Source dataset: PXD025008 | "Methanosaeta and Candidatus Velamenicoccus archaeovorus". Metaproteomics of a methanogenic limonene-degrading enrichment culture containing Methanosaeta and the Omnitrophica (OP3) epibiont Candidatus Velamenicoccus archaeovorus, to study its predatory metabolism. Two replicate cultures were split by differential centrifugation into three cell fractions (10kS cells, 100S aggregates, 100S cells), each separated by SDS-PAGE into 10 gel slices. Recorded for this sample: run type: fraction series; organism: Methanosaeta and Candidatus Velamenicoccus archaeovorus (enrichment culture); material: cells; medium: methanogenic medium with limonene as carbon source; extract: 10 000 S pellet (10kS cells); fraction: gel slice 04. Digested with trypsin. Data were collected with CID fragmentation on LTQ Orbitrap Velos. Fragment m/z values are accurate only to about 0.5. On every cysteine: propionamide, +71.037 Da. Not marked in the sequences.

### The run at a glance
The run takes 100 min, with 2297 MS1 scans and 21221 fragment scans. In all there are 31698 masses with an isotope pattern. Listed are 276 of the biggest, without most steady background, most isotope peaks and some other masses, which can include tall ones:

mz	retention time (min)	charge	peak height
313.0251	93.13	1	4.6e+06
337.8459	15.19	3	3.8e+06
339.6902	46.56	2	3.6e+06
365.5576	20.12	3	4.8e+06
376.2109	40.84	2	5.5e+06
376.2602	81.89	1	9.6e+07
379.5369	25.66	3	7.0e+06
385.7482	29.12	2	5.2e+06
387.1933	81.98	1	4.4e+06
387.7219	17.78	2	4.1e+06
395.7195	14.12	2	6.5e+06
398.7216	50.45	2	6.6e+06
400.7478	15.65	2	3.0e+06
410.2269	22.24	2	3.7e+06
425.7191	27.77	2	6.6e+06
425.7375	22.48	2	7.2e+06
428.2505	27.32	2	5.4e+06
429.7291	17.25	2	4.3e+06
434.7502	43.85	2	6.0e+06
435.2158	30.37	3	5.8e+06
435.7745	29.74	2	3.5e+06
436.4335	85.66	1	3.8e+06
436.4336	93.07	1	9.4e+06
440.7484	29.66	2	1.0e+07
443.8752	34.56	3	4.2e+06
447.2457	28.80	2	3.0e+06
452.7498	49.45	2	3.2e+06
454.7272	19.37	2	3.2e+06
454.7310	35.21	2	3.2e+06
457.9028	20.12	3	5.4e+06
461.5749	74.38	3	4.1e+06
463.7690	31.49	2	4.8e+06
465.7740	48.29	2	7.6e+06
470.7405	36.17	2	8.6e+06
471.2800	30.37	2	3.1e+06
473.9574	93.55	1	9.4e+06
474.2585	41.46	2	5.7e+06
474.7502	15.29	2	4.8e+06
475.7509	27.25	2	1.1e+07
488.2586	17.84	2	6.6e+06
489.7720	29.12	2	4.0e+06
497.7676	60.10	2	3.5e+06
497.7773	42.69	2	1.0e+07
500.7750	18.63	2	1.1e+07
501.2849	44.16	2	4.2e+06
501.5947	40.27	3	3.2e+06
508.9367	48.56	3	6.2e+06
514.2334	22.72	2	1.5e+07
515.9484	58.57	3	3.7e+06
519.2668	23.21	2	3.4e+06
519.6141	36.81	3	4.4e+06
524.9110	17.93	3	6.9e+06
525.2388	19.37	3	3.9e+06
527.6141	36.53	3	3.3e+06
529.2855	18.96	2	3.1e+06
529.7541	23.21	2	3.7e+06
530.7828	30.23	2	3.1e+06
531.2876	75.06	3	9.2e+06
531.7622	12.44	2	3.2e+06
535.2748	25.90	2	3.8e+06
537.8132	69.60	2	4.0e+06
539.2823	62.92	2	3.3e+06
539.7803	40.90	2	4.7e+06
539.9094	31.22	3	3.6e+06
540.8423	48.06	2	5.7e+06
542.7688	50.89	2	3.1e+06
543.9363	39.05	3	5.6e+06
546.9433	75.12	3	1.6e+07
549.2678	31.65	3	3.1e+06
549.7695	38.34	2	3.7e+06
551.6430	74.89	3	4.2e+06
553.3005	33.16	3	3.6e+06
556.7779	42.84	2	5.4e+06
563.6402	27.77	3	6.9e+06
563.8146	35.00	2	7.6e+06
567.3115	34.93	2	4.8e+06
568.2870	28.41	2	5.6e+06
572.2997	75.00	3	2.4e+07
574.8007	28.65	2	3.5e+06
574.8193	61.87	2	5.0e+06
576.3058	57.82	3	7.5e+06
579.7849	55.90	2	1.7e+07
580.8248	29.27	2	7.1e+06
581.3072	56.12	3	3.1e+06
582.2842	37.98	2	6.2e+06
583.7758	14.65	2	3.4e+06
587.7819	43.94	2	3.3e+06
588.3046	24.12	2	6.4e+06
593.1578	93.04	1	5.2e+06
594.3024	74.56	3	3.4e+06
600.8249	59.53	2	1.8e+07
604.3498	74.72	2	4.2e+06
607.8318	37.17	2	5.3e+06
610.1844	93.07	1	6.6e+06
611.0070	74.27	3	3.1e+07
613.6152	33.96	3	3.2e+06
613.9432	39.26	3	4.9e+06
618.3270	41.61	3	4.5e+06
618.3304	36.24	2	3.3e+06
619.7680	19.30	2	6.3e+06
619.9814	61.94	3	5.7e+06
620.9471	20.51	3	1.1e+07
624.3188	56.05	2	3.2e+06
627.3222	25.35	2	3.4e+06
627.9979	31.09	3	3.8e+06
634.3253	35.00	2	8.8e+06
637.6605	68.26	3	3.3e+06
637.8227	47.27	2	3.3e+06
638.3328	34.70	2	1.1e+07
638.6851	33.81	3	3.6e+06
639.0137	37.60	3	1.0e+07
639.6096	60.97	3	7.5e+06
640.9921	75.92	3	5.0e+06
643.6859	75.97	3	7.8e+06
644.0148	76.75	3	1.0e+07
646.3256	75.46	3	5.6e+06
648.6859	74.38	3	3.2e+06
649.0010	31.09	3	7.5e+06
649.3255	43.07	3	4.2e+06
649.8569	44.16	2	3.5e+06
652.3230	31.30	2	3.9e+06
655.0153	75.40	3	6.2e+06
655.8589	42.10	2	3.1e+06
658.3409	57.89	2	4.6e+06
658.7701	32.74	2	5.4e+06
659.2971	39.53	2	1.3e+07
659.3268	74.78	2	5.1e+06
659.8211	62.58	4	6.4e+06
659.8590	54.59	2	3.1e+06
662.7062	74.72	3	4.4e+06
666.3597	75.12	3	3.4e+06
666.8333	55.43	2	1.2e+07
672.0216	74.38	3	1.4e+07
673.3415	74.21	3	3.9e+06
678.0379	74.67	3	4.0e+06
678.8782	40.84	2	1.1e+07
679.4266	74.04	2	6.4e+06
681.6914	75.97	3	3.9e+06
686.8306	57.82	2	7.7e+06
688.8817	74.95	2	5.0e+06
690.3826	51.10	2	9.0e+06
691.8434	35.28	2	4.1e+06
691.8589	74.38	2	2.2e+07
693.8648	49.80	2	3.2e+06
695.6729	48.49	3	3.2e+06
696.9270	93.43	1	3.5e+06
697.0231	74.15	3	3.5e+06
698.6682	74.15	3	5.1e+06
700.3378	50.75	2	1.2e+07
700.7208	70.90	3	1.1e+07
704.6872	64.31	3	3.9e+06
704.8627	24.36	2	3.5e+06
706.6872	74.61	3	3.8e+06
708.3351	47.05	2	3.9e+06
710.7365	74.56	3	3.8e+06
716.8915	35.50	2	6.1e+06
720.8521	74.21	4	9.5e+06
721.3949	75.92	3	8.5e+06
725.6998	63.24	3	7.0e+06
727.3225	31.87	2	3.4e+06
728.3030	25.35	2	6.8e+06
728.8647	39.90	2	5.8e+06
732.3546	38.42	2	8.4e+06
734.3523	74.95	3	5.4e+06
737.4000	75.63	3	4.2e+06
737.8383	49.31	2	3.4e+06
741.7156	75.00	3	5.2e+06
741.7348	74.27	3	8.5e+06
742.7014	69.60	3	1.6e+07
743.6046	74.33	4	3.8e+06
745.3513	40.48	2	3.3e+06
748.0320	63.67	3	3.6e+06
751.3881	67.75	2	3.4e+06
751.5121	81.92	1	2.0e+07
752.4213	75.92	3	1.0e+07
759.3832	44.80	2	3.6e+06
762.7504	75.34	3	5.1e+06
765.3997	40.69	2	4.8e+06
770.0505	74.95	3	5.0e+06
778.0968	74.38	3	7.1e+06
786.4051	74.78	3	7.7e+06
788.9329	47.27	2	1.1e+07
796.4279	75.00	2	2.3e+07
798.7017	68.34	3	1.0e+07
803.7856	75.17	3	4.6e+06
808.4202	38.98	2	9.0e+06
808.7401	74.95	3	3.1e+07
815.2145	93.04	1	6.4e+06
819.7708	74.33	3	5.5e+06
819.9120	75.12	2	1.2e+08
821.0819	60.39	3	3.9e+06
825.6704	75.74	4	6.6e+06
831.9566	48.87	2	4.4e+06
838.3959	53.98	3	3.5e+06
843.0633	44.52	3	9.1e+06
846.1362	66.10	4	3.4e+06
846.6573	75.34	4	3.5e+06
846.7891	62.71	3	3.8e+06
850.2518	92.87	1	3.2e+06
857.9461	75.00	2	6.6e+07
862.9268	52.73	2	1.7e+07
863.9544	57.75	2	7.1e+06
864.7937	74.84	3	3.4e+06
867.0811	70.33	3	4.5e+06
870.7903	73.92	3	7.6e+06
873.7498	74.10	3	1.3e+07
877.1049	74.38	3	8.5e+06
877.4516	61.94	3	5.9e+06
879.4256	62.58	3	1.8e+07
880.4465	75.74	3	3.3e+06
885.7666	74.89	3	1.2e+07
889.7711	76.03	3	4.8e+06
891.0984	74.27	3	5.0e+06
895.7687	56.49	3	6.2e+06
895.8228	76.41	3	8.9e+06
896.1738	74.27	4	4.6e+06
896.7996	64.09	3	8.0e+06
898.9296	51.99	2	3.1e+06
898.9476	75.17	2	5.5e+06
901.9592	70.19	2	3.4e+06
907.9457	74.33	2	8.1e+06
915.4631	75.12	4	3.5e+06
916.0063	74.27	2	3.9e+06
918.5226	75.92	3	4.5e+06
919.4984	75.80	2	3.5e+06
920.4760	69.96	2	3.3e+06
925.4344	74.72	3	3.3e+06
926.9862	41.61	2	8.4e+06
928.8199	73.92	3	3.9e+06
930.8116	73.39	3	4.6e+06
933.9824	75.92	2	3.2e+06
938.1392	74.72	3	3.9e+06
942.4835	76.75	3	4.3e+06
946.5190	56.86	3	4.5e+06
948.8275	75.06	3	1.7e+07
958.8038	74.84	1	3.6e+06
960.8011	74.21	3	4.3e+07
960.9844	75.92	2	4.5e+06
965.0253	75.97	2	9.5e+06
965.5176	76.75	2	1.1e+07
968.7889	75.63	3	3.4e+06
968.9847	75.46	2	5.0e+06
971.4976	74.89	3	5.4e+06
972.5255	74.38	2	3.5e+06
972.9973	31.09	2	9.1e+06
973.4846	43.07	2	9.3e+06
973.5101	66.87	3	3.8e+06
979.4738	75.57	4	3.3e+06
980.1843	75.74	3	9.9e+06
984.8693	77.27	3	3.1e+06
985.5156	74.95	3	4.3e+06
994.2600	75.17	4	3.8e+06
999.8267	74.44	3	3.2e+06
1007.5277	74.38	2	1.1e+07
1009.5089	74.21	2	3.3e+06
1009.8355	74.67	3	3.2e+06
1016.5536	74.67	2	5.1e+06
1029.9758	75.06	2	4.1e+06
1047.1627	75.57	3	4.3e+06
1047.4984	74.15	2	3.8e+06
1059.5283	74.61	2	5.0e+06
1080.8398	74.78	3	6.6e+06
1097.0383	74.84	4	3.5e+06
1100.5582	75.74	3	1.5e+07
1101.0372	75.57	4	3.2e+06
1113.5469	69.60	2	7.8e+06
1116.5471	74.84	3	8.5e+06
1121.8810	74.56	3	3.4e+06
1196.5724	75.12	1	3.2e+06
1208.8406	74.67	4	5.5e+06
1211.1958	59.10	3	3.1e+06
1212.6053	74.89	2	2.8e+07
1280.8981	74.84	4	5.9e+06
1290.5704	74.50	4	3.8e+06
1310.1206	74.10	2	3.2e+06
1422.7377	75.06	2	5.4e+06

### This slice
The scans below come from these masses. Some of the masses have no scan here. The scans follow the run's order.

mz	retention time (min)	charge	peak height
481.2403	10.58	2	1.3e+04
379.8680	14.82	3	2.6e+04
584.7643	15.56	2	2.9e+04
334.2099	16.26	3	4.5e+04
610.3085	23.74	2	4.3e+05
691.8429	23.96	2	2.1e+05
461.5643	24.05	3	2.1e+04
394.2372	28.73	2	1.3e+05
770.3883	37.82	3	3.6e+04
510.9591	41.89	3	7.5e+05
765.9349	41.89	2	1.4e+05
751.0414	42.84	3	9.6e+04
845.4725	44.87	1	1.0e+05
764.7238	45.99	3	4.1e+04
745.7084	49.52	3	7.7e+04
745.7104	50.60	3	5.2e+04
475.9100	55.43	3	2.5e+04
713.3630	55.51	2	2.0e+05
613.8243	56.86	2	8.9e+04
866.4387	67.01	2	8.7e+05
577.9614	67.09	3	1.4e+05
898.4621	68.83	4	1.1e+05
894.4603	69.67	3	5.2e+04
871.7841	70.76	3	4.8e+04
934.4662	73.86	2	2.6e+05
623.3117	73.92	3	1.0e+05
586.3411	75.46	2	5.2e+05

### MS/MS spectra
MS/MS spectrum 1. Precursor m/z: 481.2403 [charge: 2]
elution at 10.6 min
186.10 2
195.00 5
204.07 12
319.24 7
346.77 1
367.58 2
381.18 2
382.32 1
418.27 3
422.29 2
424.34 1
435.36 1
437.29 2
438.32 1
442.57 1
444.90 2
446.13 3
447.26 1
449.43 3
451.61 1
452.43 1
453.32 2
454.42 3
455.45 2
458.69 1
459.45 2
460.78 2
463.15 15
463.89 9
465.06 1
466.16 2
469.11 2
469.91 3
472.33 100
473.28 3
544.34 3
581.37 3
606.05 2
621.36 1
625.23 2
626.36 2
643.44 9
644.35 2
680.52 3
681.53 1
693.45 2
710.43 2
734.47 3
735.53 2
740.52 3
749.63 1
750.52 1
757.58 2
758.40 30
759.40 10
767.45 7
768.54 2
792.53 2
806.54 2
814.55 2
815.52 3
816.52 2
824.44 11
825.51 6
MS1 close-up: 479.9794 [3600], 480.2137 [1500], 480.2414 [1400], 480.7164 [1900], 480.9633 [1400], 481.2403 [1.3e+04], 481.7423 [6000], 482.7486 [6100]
Suggested sequence: HGSVYVN[Deamidated]GK
Confidence in the match: confident
Fragment annotation: 204.07 y2, 319.24 y3, 418.27 y4, 581.37 y5, 680.52 y6, 767.45 y7, 824.44 y8, 195.00 b2, 544.34 b5, 643.44 b6, 758.40 b7, 815.52 b8, 186.10 y2-H2O, 806.54 y8-H2O, 740.52 b7-H2O, 472.33 precursor-H2O(2+), 644.35 b6 isotope, 681.53 y6 isotope, 759.40 b7 isotope, 768.54 y7 isotope, 816.52 b8 isotope, 825.51 y8 isotope

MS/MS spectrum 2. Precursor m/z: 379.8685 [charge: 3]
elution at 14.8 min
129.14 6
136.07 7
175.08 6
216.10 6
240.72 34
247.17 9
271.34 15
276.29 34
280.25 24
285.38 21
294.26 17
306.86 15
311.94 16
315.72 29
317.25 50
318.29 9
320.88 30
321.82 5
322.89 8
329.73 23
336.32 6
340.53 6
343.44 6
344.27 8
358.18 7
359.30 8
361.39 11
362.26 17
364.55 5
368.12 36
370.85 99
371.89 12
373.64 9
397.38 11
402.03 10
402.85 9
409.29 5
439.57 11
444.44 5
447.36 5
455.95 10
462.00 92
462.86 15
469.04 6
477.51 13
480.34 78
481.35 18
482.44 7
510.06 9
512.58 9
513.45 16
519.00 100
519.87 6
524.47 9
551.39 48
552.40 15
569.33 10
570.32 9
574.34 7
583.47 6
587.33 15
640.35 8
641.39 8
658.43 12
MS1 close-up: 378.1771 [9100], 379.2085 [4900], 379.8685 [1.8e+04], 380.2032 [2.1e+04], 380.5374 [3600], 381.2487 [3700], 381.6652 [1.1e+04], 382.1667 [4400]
Suggested sequence: TNKDGAAYGLK
Confidence in the match: confident
Fragment annotation: 317.25 y3, 480.34 y4, 240.72 y4(2+), 551.39 y5, 276.29 y5(2+), 311.94 y6(2+), 462.00 y9(2+), 519.00 y10(2+), 216.10 b2, 344.27 b3, 587.33 b6, 294.26 b6(2+), 658.43 b7, 329.73 b7(2+), 129.14 y1-H2O, 136.07 imm Y, 481.35 y4 isotope, 552.40 y5 isotope

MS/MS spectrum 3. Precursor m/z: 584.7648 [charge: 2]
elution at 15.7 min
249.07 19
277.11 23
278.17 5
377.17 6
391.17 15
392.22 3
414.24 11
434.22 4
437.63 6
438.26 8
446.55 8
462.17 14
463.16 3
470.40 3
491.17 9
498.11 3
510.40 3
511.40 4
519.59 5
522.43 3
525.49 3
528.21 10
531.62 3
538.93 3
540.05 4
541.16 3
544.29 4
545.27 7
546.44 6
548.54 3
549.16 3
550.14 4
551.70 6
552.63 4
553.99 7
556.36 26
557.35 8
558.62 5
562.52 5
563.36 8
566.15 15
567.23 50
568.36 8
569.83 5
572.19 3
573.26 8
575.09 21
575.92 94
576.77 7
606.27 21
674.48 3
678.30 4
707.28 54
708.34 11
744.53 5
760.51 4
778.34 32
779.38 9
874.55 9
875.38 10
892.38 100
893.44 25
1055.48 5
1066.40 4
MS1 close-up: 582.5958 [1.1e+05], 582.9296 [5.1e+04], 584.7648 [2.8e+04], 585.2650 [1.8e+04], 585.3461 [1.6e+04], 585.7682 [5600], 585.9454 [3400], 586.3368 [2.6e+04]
Suggested sequence: unknown

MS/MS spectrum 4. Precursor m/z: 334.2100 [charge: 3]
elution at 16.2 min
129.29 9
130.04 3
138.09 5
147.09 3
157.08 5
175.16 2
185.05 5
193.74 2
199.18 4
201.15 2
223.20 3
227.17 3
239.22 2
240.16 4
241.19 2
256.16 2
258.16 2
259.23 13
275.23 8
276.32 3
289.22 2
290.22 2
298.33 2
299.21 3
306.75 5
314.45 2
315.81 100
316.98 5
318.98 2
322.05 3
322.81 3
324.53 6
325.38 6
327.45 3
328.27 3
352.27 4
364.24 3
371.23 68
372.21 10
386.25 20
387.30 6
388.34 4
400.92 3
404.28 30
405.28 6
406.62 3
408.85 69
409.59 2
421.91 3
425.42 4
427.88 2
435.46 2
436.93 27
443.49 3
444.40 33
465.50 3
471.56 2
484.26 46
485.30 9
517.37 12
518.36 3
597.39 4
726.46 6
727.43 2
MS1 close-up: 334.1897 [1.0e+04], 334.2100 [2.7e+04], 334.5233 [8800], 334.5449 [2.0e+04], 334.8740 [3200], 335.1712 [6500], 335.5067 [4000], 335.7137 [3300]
Suggested sequence: RVDLLEKK
Confidence in the match: confident
Fragment annotation: 147.09 y1, 275.23 y2, 404.28 y3, 517.37 y4, 259.23 y4(2+), 315.81 y5(2+), 256.16 b2, 371.23 b3, 484.26 b4, 597.39 b5, 299.21 b5(2+), 726.46 b6, 427.88 b7(2+), 258.16 y2-NH3, 386.25 y3-H2O, 239.22 b2-NH3, 372.21 b3 isotope, 405.28 y3 isotope, 485.30 b4 isotope, 518.36 y4 isotope

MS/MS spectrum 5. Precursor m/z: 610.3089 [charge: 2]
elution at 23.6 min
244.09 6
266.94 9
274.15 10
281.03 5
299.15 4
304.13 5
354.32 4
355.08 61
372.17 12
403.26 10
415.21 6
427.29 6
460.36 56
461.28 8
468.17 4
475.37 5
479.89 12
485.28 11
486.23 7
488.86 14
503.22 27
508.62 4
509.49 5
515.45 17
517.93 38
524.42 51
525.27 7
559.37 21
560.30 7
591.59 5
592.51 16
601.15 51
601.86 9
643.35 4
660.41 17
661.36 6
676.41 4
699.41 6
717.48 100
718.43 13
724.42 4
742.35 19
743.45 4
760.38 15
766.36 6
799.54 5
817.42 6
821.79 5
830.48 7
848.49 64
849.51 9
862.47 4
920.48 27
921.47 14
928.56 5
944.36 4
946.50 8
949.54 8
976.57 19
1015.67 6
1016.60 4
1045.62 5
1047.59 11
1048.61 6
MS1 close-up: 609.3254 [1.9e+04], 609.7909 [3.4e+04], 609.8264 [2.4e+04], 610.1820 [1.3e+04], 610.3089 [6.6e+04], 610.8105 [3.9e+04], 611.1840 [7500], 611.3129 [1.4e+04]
Suggested sequence: TAAQMGTVGEVR
Confidence in the match: confident
Fragment annotation: 274.15 y2, 403.26 y3, 460.36 y4, 559.37 y5, 660.41 y6, 717.48 y7, 848.49 y8, 976.57 y9, 488.86 y9(2+), 1047.59 y10, 524.42 y10(2+), 244.09 b3, 372.17 b4, 503.22 b5, 661.36 b7, 760.38 b8, 817.42 b9, 946.50 b10, 1045.62 b11, 699.41 y7-H2O, 830.48 y8-H2O, 479.89 y9-H2O(2+), 515.45 y10-H2O(2+), 354.32 b4-H2O, 485.28 b5-H2O, 742.35 b8-H2O, 799.54 b9-H2O, 928.56 b10-H2O, 475.37 a5, 601.15 precursor-H2O(2+), 461.28 y4 isotope, 718.43 y7 isotope, 849.51 y8 isotope, 1048.61 y10 isotope

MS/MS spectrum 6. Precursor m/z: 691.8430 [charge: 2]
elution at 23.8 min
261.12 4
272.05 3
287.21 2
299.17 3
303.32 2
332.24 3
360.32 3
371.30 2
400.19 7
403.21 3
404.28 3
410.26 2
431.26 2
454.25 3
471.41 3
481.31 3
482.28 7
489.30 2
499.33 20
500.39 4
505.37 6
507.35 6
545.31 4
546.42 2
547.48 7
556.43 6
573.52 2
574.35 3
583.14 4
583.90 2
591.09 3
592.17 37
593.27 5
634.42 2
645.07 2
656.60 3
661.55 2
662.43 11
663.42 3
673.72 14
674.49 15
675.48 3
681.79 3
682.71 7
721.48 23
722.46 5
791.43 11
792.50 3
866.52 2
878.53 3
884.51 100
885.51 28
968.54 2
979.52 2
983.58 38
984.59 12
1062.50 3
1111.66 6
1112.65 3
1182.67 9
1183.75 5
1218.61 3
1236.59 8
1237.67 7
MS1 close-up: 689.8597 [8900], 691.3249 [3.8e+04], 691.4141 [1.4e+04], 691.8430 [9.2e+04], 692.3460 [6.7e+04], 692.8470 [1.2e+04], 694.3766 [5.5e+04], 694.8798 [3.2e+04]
Suggested sequence: AEAQVYESTTGVK
Confidence in the match: confident
Fragment annotation: 303.32 y3, 404.28 y4, 505.37 y5, 721.48 y7, 884.51 y8, 983.58 y9, 1111.66 y10, 556.43 y10(2+), 1182.67 y11, 592.17 y11(2+), 272.05 b3, 400.19 b4, 499.33 b5, 662.43 b6, 791.43 b7, 878.53 b8, 979.52 b9, 1236.59 b12, 574.35 y6-H2O, 866.52 y8-H2O, 481.31 b5-H2O, 482.28 b5-NH3, 1062.50 b10-H2O, 1218.61 b12-H2O, 471.41 a5, 500.39 b5 isotope, 663.42 b6 isotope, 722.46 y7 isotope, 792.50 b7 isotope, 885.51 y8 isotope, 984.59 y9 isotope, 1112.65 y10 isotope, 1183.75 y11 isotope, 1237.67 b12 isotope

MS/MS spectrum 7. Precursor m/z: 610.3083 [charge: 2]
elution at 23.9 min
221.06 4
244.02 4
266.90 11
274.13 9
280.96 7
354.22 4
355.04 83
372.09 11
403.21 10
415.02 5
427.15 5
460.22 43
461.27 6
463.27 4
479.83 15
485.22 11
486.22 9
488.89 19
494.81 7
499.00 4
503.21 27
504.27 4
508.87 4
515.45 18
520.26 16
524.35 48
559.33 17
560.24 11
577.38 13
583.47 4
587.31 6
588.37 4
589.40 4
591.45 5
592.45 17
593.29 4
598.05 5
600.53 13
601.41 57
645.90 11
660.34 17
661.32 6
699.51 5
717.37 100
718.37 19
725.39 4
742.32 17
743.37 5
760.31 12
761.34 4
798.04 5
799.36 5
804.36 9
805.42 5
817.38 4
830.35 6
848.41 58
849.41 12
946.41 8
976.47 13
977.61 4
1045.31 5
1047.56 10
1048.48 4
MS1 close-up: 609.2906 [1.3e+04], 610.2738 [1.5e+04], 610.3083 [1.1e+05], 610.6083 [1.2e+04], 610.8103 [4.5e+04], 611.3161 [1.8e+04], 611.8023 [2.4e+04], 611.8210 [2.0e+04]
The same precursor as scan 5 and at about the same time. Shared peaks include that scan's y5, y6, y7, y8, y9, y9(2+), y10 and y10(2+).
Suggested sequence: TAAQMGTVGEVR
Confidence in the match: confident
Fragment annotation: 274.13 y2, 403.21 y3, 460.22 y4, 559.33 y5, 660.34 y6, 717.37 y7, 848.41 y8, 976.47 y9, 488.89 y9(2+), 1047.56 y10, 524.35 y10(2+), 244.02 b3, 372.09 b4, 503.21 b5, 661.32 b7, 760.31 b8, 817.38 b9, 946.41 b10, 830.35 y8-H2O, 479.83 y9-H2O(2+), 354.22 b4-H2O, 485.22 b5-H2O, 742.32 b8-H2O, 799.36 b9-H2O, 601.41 precursor-H2O(2+), 461.27 y4 isotope, 504.27 b5 isotope, 718.37 y7 isotope, 761.34 b8 isotope, 849.41 y8 isotope, 977.61 y9 isotope, 1048.48 y10 isotope

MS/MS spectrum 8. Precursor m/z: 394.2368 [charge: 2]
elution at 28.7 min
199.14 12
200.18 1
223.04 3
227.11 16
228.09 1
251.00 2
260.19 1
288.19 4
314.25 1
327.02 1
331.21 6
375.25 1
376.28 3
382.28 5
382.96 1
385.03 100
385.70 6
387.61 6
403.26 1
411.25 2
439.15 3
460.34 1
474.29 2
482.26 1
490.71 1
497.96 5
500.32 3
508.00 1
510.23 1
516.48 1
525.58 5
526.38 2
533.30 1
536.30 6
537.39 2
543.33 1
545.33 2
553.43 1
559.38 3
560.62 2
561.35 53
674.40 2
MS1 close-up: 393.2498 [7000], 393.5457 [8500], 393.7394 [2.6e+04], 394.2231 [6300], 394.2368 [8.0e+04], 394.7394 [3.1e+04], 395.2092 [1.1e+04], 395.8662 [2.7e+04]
Suggested sequence: LLSADIR
Confidence in the match: fairly confident
Fragment annotation: 288.19 y2, 474.29 y4, 561.35 y5, 227.11 b2, 500.32 b5, 199.14 a2, 385.03 precursor-H2O(2+)

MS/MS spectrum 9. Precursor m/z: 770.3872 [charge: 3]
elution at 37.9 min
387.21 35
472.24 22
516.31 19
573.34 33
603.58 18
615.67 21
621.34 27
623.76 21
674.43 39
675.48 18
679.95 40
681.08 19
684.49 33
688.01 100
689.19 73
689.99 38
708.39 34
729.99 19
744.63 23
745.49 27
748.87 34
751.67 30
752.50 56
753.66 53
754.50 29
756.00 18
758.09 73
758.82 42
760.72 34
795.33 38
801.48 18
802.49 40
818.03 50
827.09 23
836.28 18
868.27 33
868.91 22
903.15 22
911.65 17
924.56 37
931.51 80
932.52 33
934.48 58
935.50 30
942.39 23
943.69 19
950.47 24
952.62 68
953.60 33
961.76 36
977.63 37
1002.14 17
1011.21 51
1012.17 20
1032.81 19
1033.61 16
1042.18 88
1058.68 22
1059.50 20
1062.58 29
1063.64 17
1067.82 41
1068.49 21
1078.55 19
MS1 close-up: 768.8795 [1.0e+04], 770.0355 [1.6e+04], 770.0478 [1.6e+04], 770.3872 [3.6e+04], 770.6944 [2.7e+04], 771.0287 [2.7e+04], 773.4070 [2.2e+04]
Suggested sequence: RFVASQMNPAQM[Oxidation]EQTSVVIR at M+1
Confidence in the match: leaning
Next best: RFVASQM[Oxidation]NPAQMEQTSVVIR at M+1 (doubtful)
Fragment annotation (first sequence): 387.21 y3, 573.34 y5, 674.43 y6, 802.49 y7, 931.51 y8, 1078.55 y9, 688.01 y12(2+), 934.48 b8, 516.31 b9(2+), 615.67 b11(2+), 818.03 b14(2+), 868.27 b15(2+), 961.76 b17(2+), 1011.21 b18(2+), 1067.82 b19(2+), 903.15 b16-H2O(2+), 1002.14 b18-H2O(2+), 1058.68 b19-H2O(2+), 675.48 y6 isotope, 932.52 y8 isotope, 935.50 b8 isotope

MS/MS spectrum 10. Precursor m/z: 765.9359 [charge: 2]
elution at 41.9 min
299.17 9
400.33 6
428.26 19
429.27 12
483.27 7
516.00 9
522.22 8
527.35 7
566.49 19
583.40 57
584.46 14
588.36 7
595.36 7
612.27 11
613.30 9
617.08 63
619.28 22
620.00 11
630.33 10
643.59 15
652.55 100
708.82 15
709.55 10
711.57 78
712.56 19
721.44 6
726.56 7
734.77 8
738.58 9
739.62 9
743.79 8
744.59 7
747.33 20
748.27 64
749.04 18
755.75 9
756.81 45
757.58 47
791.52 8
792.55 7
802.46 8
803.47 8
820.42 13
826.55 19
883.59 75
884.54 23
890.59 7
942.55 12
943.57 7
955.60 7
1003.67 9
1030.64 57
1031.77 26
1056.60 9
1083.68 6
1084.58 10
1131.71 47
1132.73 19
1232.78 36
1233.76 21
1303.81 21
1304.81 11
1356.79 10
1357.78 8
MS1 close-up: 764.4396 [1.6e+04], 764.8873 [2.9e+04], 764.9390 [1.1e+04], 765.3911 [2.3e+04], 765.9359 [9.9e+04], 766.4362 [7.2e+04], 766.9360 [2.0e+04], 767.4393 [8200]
Suggested sequence: NLATTFGDKPVIVR
Confidence in the match: confident
Fragment annotation: 583.40 y5, 711.57 y6, 826.55 y7, 883.59 y8, 1030.64 y9, 516.00 y9(2+), 1131.71 y10, 1232.78 y11, 617.08 y11(2+), 1303.81 y12, 652.55 y12(2+), 299.17 b3, 400.33 b4, 820.42 b8, 1356.79 b13, 643.59 y12-H2O(2+), 483.27 b5-H2O, 630.33 b6-H2O, 802.46 b8-H2O, 566.49 y10(2+) or y5-NH3, 756.81 precursor-H2O(2+), 584.46 y5 isotope, 712.56 y6 isotope, 884.54 y8 isotope, 1031.77 y9 isotope, 1132.73 y10 isotope, 1233.76 y11 isotope, 1304.81 y12 isotope, 1357.78 b13 isotope

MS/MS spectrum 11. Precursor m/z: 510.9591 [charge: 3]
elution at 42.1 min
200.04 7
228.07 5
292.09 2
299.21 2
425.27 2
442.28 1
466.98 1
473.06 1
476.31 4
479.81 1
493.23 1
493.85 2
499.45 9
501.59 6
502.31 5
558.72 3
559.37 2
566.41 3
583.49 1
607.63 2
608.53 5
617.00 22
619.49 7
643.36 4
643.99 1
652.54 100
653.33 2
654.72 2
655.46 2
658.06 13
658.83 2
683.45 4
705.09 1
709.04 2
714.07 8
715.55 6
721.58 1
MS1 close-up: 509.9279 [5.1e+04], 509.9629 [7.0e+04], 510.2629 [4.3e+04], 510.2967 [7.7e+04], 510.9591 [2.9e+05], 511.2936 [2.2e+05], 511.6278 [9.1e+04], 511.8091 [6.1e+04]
Suggested sequence: NLATTFGDKPVIVR
Confidence in the match: confident
Fragment annotation: 617.00 y11(2+), 652.54 y12(2+), 709.04 y13(2+), 228.07 b2, 643.36 y12-H2O(2+), 200.04 a2

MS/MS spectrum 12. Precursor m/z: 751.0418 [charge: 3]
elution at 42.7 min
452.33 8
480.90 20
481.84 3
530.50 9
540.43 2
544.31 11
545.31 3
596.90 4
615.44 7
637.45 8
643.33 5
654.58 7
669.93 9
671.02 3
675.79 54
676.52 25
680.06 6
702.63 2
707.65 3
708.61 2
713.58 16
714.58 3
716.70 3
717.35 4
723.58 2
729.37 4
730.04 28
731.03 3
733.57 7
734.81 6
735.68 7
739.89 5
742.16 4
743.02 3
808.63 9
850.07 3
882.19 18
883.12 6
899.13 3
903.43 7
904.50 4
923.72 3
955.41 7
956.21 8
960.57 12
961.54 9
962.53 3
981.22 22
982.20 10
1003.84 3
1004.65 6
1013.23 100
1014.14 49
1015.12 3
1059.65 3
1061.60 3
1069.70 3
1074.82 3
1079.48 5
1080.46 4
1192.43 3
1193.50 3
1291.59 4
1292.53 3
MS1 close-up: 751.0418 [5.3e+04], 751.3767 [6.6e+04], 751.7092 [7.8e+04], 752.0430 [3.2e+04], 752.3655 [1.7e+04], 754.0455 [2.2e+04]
Suggested sequence: LIDM[Oxidation]M[Oxidation]EQEGLVGPYVGSKPR
Confidence in the match: confident
Fragment annotation: 544.31 y5, 643.33 y6, 903.43 y8, 452.33 y8(2+), 960.57 y9, 480.90 y9(2+), 1059.65 y10, 530.50 y10(2+), 615.44 y12(2+), 680.06 y13(2+), 808.63 y15(2+), 882.19 y16(2+), 955.41 y17(2+), 1013.23 y18(2+), 675.79 y18(3+), 1069.70 y19(2+), 713.58 y19(3+), 1079.48 b9, 1192.43 b10, 596.90 b10(2+), 1291.59 b11, 637.45 b11-H2O(2+) or y17(3+), 545.31 y5 isotope, 904.50 y8 isotope, 961.54 y9 isotope, 1080.46 b9 isotope, 1193.50 b10 isotope, 1292.53 b11 isotope

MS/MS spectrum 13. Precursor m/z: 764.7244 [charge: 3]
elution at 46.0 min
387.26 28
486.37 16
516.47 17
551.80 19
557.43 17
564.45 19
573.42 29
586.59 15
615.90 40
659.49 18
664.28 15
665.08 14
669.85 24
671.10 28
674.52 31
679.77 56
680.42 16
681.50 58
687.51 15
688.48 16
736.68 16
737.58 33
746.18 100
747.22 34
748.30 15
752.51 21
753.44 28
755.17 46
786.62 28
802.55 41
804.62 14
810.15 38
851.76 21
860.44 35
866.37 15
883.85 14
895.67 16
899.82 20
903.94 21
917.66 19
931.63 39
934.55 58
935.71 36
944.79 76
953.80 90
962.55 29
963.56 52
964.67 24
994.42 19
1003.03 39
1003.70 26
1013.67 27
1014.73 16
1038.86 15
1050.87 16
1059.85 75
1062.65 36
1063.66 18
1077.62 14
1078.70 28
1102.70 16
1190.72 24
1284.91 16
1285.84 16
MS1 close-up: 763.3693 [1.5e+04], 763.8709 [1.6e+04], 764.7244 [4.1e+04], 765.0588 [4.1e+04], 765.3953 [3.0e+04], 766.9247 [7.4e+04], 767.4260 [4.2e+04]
Suggested sequence: RFVASQMNPAQMEQTSVVIR
Confidence in the match: confident
Fragment annotation: 387.26 y3, 486.37 y4, 573.42 y5, 674.52 y6, 802.55 y7, 931.63 y8, 1062.65 y9, 1190.72 y10, 679.77 y12(2+), 866.37 y15(2+), 934.55 b8, 516.47 b9(2+), 1102.70 b10, 551.80 b10(2+), 615.90 b11(2+), 681.50 b12(2+), 746.18 b13(2+), 810.15 b14(2+), 860.44 b15(2+), 903.94 b16(2+), 953.80 b17(2+), 1003.03 b18(2+), 1059.85 b19(2+), 671.10 y12-H2O(2+), 1013.67 b9-H2O, 935.71 b8 isotope, 1014.73 b9-H2O isotope, 1063.66 y9 isotope

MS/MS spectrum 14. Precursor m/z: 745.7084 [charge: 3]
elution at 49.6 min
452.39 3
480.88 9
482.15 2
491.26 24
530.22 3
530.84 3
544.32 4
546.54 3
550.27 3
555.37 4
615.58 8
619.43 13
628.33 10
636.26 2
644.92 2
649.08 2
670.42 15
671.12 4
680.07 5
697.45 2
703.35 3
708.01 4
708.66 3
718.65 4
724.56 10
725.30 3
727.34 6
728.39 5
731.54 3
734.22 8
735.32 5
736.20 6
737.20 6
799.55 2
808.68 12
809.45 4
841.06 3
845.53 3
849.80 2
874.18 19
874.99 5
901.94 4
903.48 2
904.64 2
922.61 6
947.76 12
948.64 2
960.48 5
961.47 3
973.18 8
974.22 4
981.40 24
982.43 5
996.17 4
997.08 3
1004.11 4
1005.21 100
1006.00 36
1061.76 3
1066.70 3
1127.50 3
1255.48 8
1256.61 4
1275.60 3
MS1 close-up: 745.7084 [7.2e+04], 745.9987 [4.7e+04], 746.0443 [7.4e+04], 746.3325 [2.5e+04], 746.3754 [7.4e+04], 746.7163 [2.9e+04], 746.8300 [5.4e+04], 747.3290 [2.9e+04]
Compared with scan 12, this peptide measures about 16.00 Da lighter. Shared peaks include that scan's y5, y8, y9, y9(2+), y12(2+), y13(2+) and y15(2+). Shifted by that mass, divided by the ion's charge: that scan's b11 to 1275.60, y16(2+) to 874.18, y17(2+) to 947.76, y18(2+) to 1005.21, y18(3+) to 670.42.
Suggested sequence: LIDM[Oxidation]MEQEGLVGPYVGSKPR
Confidence in the match: leaning
Next best: LIDMM[Oxidation]EQEGLVGPYVGSKPR (doubtful)
Fragment annotation (first sequence): 544.32 y5, 903.48 y8, 960.48 y9, 480.88 y9(2+), 615.58 y12(2+), 680.07 y13(2+), 808.68 y15(2+), 874.18 y16(2+), 947.76 y17(2+), 1005.21 y18(2+), 670.42 y18(3+), 1061.76 y19(2+), 1275.60 b11, 961.47 y9 isotope

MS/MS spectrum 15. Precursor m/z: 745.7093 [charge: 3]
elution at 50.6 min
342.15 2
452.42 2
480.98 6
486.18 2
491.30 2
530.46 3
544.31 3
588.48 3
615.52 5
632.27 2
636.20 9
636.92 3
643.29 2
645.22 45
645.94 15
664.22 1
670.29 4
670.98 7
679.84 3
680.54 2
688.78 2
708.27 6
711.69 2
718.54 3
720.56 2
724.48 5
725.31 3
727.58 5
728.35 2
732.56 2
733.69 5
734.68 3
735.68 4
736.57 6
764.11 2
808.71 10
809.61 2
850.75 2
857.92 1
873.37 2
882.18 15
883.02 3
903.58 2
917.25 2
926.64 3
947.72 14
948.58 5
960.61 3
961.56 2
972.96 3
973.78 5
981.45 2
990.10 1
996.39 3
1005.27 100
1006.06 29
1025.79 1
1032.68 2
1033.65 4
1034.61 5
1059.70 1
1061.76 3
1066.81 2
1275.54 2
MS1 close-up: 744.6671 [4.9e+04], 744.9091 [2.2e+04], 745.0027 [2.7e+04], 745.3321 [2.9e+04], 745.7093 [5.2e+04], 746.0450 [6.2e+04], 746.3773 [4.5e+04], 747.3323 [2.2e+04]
Against scan 12, the neutral mass is about 16.00 Da lighter. Recurring here: scan 12's y5, y8, y9, y10(2+), y12(2+), y13(2+), y15(2+) and y16(2+). Shifted by that mass, divided by the ion's charge: scan 12's y17(2+) to 947.72, y18(2+) to 1005.27, y19(2+) to 1061.76.
Suggested sequence: LIDMM[Oxidation]EQEGLVGPYVGSKPR
Confidence in the match: fairly confident
Next best: LIDM[Oxidation]MEQEGLVGPYVGSKPR (doubtful)
Fragment annotation (first sequence): 544.31 y5, 903.58 y8, 960.61 y9, 530.46 y10(2+), 615.52 y12(2+), 679.84 y13(2+), 808.71 y15(2+), 882.18 y16(2+), 947.72 y17(2+), 1005.27 y18(2+), 1061.76 y19(2+), 961.56 y9 isotope

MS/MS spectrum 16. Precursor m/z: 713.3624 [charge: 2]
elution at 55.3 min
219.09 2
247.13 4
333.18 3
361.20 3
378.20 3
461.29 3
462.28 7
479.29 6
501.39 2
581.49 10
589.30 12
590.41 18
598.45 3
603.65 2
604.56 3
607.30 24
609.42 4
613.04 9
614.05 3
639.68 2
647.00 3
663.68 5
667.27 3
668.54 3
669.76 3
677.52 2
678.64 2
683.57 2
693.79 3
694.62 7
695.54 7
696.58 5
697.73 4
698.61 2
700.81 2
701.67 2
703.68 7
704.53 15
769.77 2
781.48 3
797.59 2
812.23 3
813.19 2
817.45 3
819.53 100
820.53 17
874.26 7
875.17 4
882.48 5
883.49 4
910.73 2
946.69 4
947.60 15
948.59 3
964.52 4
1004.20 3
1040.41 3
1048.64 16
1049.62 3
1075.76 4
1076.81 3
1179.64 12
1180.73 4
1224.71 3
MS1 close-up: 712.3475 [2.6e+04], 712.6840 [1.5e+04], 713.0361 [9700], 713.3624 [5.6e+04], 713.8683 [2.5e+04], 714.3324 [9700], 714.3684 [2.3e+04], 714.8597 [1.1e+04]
Suggested sequence: FVMTQPLFEASR
Confidence in the match: confident
Fragment annotation: 333.18 y3, 462.28 y4, 609.42 y5, 819.53 y7, 947.60 y8, 1048.64 y9, 1179.64 y10, 247.13 b2, 378.20 b3, 479.29 b4, 607.30 b5, 817.45 b7, 964.52 b8, 581.49 y10-H2O(2+), 461.29 b4-H2O, 589.30 b5-H2O, 590.41 b5-NH3 or y10(2+), 820.53 y7 isotope, 948.59 y8 isotope, 1049.62 y9 isotope, 1180.73 y10 isotope

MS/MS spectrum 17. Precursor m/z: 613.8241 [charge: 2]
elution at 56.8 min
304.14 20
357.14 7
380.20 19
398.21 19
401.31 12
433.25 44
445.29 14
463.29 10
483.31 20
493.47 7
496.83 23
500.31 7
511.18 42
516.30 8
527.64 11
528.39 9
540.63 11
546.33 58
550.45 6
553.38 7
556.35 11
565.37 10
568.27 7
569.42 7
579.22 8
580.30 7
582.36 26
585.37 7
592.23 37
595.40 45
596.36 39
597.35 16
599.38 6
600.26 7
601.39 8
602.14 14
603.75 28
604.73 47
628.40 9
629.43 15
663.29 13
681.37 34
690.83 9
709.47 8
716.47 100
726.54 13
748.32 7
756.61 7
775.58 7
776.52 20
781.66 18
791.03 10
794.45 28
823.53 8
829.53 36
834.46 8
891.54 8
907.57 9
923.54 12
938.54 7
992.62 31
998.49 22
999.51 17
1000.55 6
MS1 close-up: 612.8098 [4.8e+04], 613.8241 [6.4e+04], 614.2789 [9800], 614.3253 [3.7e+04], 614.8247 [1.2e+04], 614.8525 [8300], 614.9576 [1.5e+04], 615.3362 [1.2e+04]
Suggested sequence: FSYLVALEER
Confidence in the match: confident
Fragment annotation: 304.14 y2, 433.25 y3, 546.33 y4, 716.47 y6, 829.53 y7, 992.62 y8, 496.83 y8(2+), 398.21 b3, 511.18 b4, 681.37 b6, 794.45 b7, 923.54 b8, 599.38 y5-H2O, 600.26 y5-NH3, 380.20 b3-H2O, 663.29 b6-H2O, 776.52 b7-H2O, 483.31 a4, 582.36 a5, 604.73 precursor-H2O(2+)

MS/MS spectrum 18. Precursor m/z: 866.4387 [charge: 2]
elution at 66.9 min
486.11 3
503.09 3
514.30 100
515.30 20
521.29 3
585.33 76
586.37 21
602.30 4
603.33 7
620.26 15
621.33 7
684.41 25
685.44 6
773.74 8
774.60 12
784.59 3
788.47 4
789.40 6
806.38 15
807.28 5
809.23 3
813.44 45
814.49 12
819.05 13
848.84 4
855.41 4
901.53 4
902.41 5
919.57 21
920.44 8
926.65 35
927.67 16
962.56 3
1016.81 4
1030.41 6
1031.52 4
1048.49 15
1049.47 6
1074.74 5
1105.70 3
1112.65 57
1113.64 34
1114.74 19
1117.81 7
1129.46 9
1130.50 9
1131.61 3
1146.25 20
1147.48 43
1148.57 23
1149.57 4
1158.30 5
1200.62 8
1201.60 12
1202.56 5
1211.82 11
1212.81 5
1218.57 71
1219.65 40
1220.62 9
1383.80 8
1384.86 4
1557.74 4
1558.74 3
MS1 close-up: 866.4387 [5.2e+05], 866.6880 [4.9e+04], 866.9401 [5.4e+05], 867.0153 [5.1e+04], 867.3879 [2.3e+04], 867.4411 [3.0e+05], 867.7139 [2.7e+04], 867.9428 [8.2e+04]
Suggested sequence: GQYGDVWLEVAPLER
Confidence in the match: confident
Fragment annotation: 514.30 y4, 585.33 y5, 684.41 y6, 813.44 y7, 926.65 y8, 1112.65 y9, 1211.82 y10, 1383.80 y12, 521.29 b5, 620.26 b6, 806.38 b7, 919.57 b8, 1048.49 b9, 1147.48 b10, 1218.57 b11, 1557.74 b14, 503.09 b5-H2O, 602.30 b6-H2O, 603.33 b6-NH3, 788.47 b7-H2O, 789.40 b7-NH3, 901.53 b8-H2O, 902.41 b8-NH3, 1030.41 b9-H2O, 1129.46 b10-H2O, 1200.62 b11-H2O, 1201.60 b11-NH3, 515.30 y4 isotope, 586.37 y5 isotope, 621.33 b6 isotope, 685.44 y6 isotope, 807.28 b7 isotope, 814.49 y7 isotope, 920.44 b8 isotope, 927.67 y8 isotope, 1049.47 b9 isotope, 1113.64 y9 isotope, 1148.57 b10 isotope, 1202.56 b11-NH3 isotope, 1212.81 y10 isotope, 1219.65 b11 isotope, 1384.86 y12 isotope, 1558.74 b14 isotope

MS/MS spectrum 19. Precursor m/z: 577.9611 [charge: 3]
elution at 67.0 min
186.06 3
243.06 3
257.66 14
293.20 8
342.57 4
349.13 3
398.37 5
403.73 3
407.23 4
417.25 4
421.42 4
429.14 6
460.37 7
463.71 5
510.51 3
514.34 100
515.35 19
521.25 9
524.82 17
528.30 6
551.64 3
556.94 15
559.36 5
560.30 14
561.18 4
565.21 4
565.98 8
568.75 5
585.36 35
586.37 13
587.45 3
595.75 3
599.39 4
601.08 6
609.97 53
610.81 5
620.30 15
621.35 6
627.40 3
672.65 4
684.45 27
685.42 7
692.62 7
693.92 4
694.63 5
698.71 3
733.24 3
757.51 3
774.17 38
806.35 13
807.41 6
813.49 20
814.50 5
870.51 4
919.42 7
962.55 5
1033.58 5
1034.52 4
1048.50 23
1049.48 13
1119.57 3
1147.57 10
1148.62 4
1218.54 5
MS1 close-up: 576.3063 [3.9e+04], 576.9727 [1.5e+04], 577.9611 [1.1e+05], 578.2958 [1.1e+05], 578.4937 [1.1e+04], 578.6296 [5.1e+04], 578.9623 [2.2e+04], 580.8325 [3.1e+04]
The same neutral mass as scan 18, at another charge and at about the same time. Recurring here: that scan's b8, b9, b10, b11, y4, y5, y6 and y7.
Suggested sequence: GQYGDVWLEVAPLER
Confidence in the match: confident
Fragment annotation: 417.25 y3, 514.34 y4, 257.66 y4(2+), 585.36 y5, 293.20 y5(2+), 684.45 y6, 813.49 y7, 407.23 y7(2+), 463.71 y8(2+), 556.94 y9(2+), 692.62 y12(2+), 774.17 y13(2+), 186.06 b2, 349.13 b3, 521.25 b5, 620.30 b6, 806.35 b7, 403.73 b7(2+), 919.42 b8, 460.37 b8(2+), 1048.50 b9, 524.82 b9(2+), 1147.57 b10, 1218.54 b11, 609.97 b11(2+), 515.35 y4 isotope, 586.37 y5 isotope, 621.35 b6 isotope, 685.42 y6 isotope, 807.41 b7 isotope, 814.50 y7 isotope, 1049.48 b9 isotope, 1148.62 b10 isotope

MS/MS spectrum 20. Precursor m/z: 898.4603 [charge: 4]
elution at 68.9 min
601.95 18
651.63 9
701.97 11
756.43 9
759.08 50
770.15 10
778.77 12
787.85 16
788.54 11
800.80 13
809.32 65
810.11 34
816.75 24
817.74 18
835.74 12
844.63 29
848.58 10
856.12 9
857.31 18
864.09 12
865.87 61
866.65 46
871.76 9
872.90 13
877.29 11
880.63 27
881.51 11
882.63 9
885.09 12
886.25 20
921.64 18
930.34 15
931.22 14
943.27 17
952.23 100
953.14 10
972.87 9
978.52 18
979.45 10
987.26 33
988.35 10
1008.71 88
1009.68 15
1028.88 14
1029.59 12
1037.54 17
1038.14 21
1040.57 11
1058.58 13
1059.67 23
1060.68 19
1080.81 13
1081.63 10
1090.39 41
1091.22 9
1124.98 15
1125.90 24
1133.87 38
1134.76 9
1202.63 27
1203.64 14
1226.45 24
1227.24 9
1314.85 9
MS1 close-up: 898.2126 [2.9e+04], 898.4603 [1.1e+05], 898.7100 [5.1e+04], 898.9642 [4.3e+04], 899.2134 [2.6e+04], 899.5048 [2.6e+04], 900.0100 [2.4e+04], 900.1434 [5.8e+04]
Suggested sequence: LRNEGVLEEVGGASYLTALTNTVPTAANVSHYSR at M+1
Confidence in the match: fairly confident
Fragment annotation: 1202.63 y11, 759.08 y14(2+), 809.32 y15(2+), 865.87 y16(2+), 952.23 y18(2+), 1008.71 y19(2+), 1090.39 y20(2+), 1133.87 y21(2+), 1226.45 y24(2+), 1040.57 b9, 787.85 b15(2+), 844.63 b16(2+), 987.26 b19(2+), 1037.54 b20(2+), 1203.64 y11 isotope

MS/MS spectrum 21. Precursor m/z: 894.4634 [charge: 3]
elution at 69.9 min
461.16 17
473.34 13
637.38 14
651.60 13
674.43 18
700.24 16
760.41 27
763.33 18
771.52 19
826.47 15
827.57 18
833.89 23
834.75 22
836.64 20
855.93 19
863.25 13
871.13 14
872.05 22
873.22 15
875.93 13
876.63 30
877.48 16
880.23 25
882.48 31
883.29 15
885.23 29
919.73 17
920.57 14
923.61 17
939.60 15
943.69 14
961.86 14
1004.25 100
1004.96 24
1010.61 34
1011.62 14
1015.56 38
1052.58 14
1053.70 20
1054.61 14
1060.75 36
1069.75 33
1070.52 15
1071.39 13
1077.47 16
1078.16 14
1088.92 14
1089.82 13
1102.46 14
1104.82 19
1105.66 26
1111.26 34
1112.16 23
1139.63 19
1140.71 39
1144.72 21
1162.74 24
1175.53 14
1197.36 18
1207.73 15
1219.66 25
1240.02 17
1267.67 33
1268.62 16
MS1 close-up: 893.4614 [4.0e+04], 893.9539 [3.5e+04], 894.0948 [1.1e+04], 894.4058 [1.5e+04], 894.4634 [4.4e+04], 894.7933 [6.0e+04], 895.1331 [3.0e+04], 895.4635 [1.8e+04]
Suggested sequence: LKDINELLM[Oxidation]GTGIGAESYSLVEQGK
Confidence in the match: confident
Fragment annotation: 461.16 y4, 760.41 y7, 923.61 y8, 1010.61 y9, 1139.63 y10, 1267.67 y12, 872.05 y17(2+), 826.47 b7, 939.60 b8, 651.60 b12(2+), 836.64 b16(2+), 880.23 b17(2+), 961.86 b18(2+), 1004.96 b19(2+), 1111.26 b21(2+), 1011.62 y9 isotope, 1268.62 y12 isotope

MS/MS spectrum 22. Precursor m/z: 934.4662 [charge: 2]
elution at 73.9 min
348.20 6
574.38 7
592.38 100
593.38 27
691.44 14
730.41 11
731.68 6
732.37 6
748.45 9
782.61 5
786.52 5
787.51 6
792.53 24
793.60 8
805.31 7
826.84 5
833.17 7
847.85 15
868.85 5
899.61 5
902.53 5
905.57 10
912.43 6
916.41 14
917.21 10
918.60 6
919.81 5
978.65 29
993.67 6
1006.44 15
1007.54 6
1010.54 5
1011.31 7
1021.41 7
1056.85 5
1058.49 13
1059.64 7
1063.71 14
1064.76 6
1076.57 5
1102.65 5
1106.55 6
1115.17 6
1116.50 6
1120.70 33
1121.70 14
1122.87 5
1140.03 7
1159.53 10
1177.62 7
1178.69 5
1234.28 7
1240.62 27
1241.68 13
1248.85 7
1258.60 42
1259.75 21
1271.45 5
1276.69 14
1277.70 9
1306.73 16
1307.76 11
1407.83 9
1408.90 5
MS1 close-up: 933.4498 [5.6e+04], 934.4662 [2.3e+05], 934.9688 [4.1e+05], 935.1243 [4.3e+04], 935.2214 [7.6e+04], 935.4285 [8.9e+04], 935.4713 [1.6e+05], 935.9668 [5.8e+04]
Suggested sequence: TDMLTWGGTLTVPFGSGK
Confidence in the match: confident
Fragment annotation: 592.38 y6, 691.44 y7, 792.53 y8, 905.57 y9, 1063.71 y11, 1120.70 y12, 1306.73 y13, 1407.83 y14, 748.45 b6, 805.31 b7, 1076.57 b10, 1177.62 b11, 1276.69 b12, 574.38 y6-H2O, 1102.65 y12-H2O, 730.41 b6-H2O, 787.51 b7-H2O, 1058.49 b10-H2O, 1159.53 b11-H2O, 1258.60 b12-H2O, 593.38 y6 isotope, 793.60 y8 isotope, 1059.64 b10-H2O isotope, 1064.76 y11 isotope, 1121.70 y12 isotope, 1178.69 b11 isotope, 1259.75 b12-H2O isotope, 1277.70 b12 isotope, 1307.76 y13 isotope, 1408.90 y14 isotope

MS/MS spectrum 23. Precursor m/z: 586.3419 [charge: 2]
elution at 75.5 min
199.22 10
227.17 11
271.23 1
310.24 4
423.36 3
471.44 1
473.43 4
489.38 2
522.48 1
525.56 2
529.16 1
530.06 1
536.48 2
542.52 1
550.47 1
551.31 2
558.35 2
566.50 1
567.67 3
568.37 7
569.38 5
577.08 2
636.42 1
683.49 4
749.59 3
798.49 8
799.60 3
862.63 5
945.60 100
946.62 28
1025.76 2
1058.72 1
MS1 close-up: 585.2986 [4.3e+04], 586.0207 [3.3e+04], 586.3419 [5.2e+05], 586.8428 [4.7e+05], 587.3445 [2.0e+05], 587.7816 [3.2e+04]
Suggested sequence: LIFDFLLYK
Confidence in the match: confident
Fragment annotation: 310.24 y2, 423.36 y3, 683.49 y5, 798.49 y6, 945.60 y7, 473.43 y7(2+), 227.17 b2, 489.38 b4, 636.42 b5, 749.59 b6, 862.63 b7, 1025.76 b8, 199.22 a2, 799.60 y6 isotope, 946.62 y7 isotope

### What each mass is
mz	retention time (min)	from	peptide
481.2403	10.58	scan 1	HGSVYVN[Deamidated]GK
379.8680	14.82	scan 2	TNKDGAAYGLK
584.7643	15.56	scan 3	unknown
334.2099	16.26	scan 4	RVDLLEKK
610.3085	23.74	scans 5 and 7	TAAQMGTVGEVR
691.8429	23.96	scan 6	AEAQVYESTTGVK
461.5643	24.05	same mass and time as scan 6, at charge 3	AEAQVYESTTGVK
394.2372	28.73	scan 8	LLSADIR
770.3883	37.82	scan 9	RFVASQMNPAQM[Oxidation]EQTSVVIR at M+1 (site uncertain)
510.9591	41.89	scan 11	NLATTFGDKPVIVR
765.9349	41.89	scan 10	NLATTFGDKPVIVR
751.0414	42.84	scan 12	LIDM[Oxidation]M[Oxidation]EQEGLVGPYVGSKPR
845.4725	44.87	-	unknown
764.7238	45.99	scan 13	RFVASQMNPAQMEQTSVVIR
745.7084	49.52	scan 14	LIDM[Oxidation]MEQEGLVGPYVGSKPR (site uncertain)
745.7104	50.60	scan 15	LIDMM[Oxidation]EQEGLVGPYVGSKPR (site uncertain)
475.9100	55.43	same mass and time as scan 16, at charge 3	FVMTQPLFEASR
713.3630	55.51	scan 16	FVMTQPLFEASR
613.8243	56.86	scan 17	FSYLVALEER
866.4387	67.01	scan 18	GQYGDVWLEVAPLER
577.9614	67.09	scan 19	GQYGDVWLEVAPLER
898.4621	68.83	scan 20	LRNEGVLEEVGGASYLTALTNTVPTAANVSHYSR at M+1
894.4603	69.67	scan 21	LKDINELLM[Oxidation]GTGIGAESYSLVEQGK
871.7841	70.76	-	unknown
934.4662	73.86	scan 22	TDMLTWGGTLTVPFGSGK
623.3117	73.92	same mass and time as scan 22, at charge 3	TDMLTWGGTLTVPFGSGK
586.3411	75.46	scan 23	LIFDFLLYK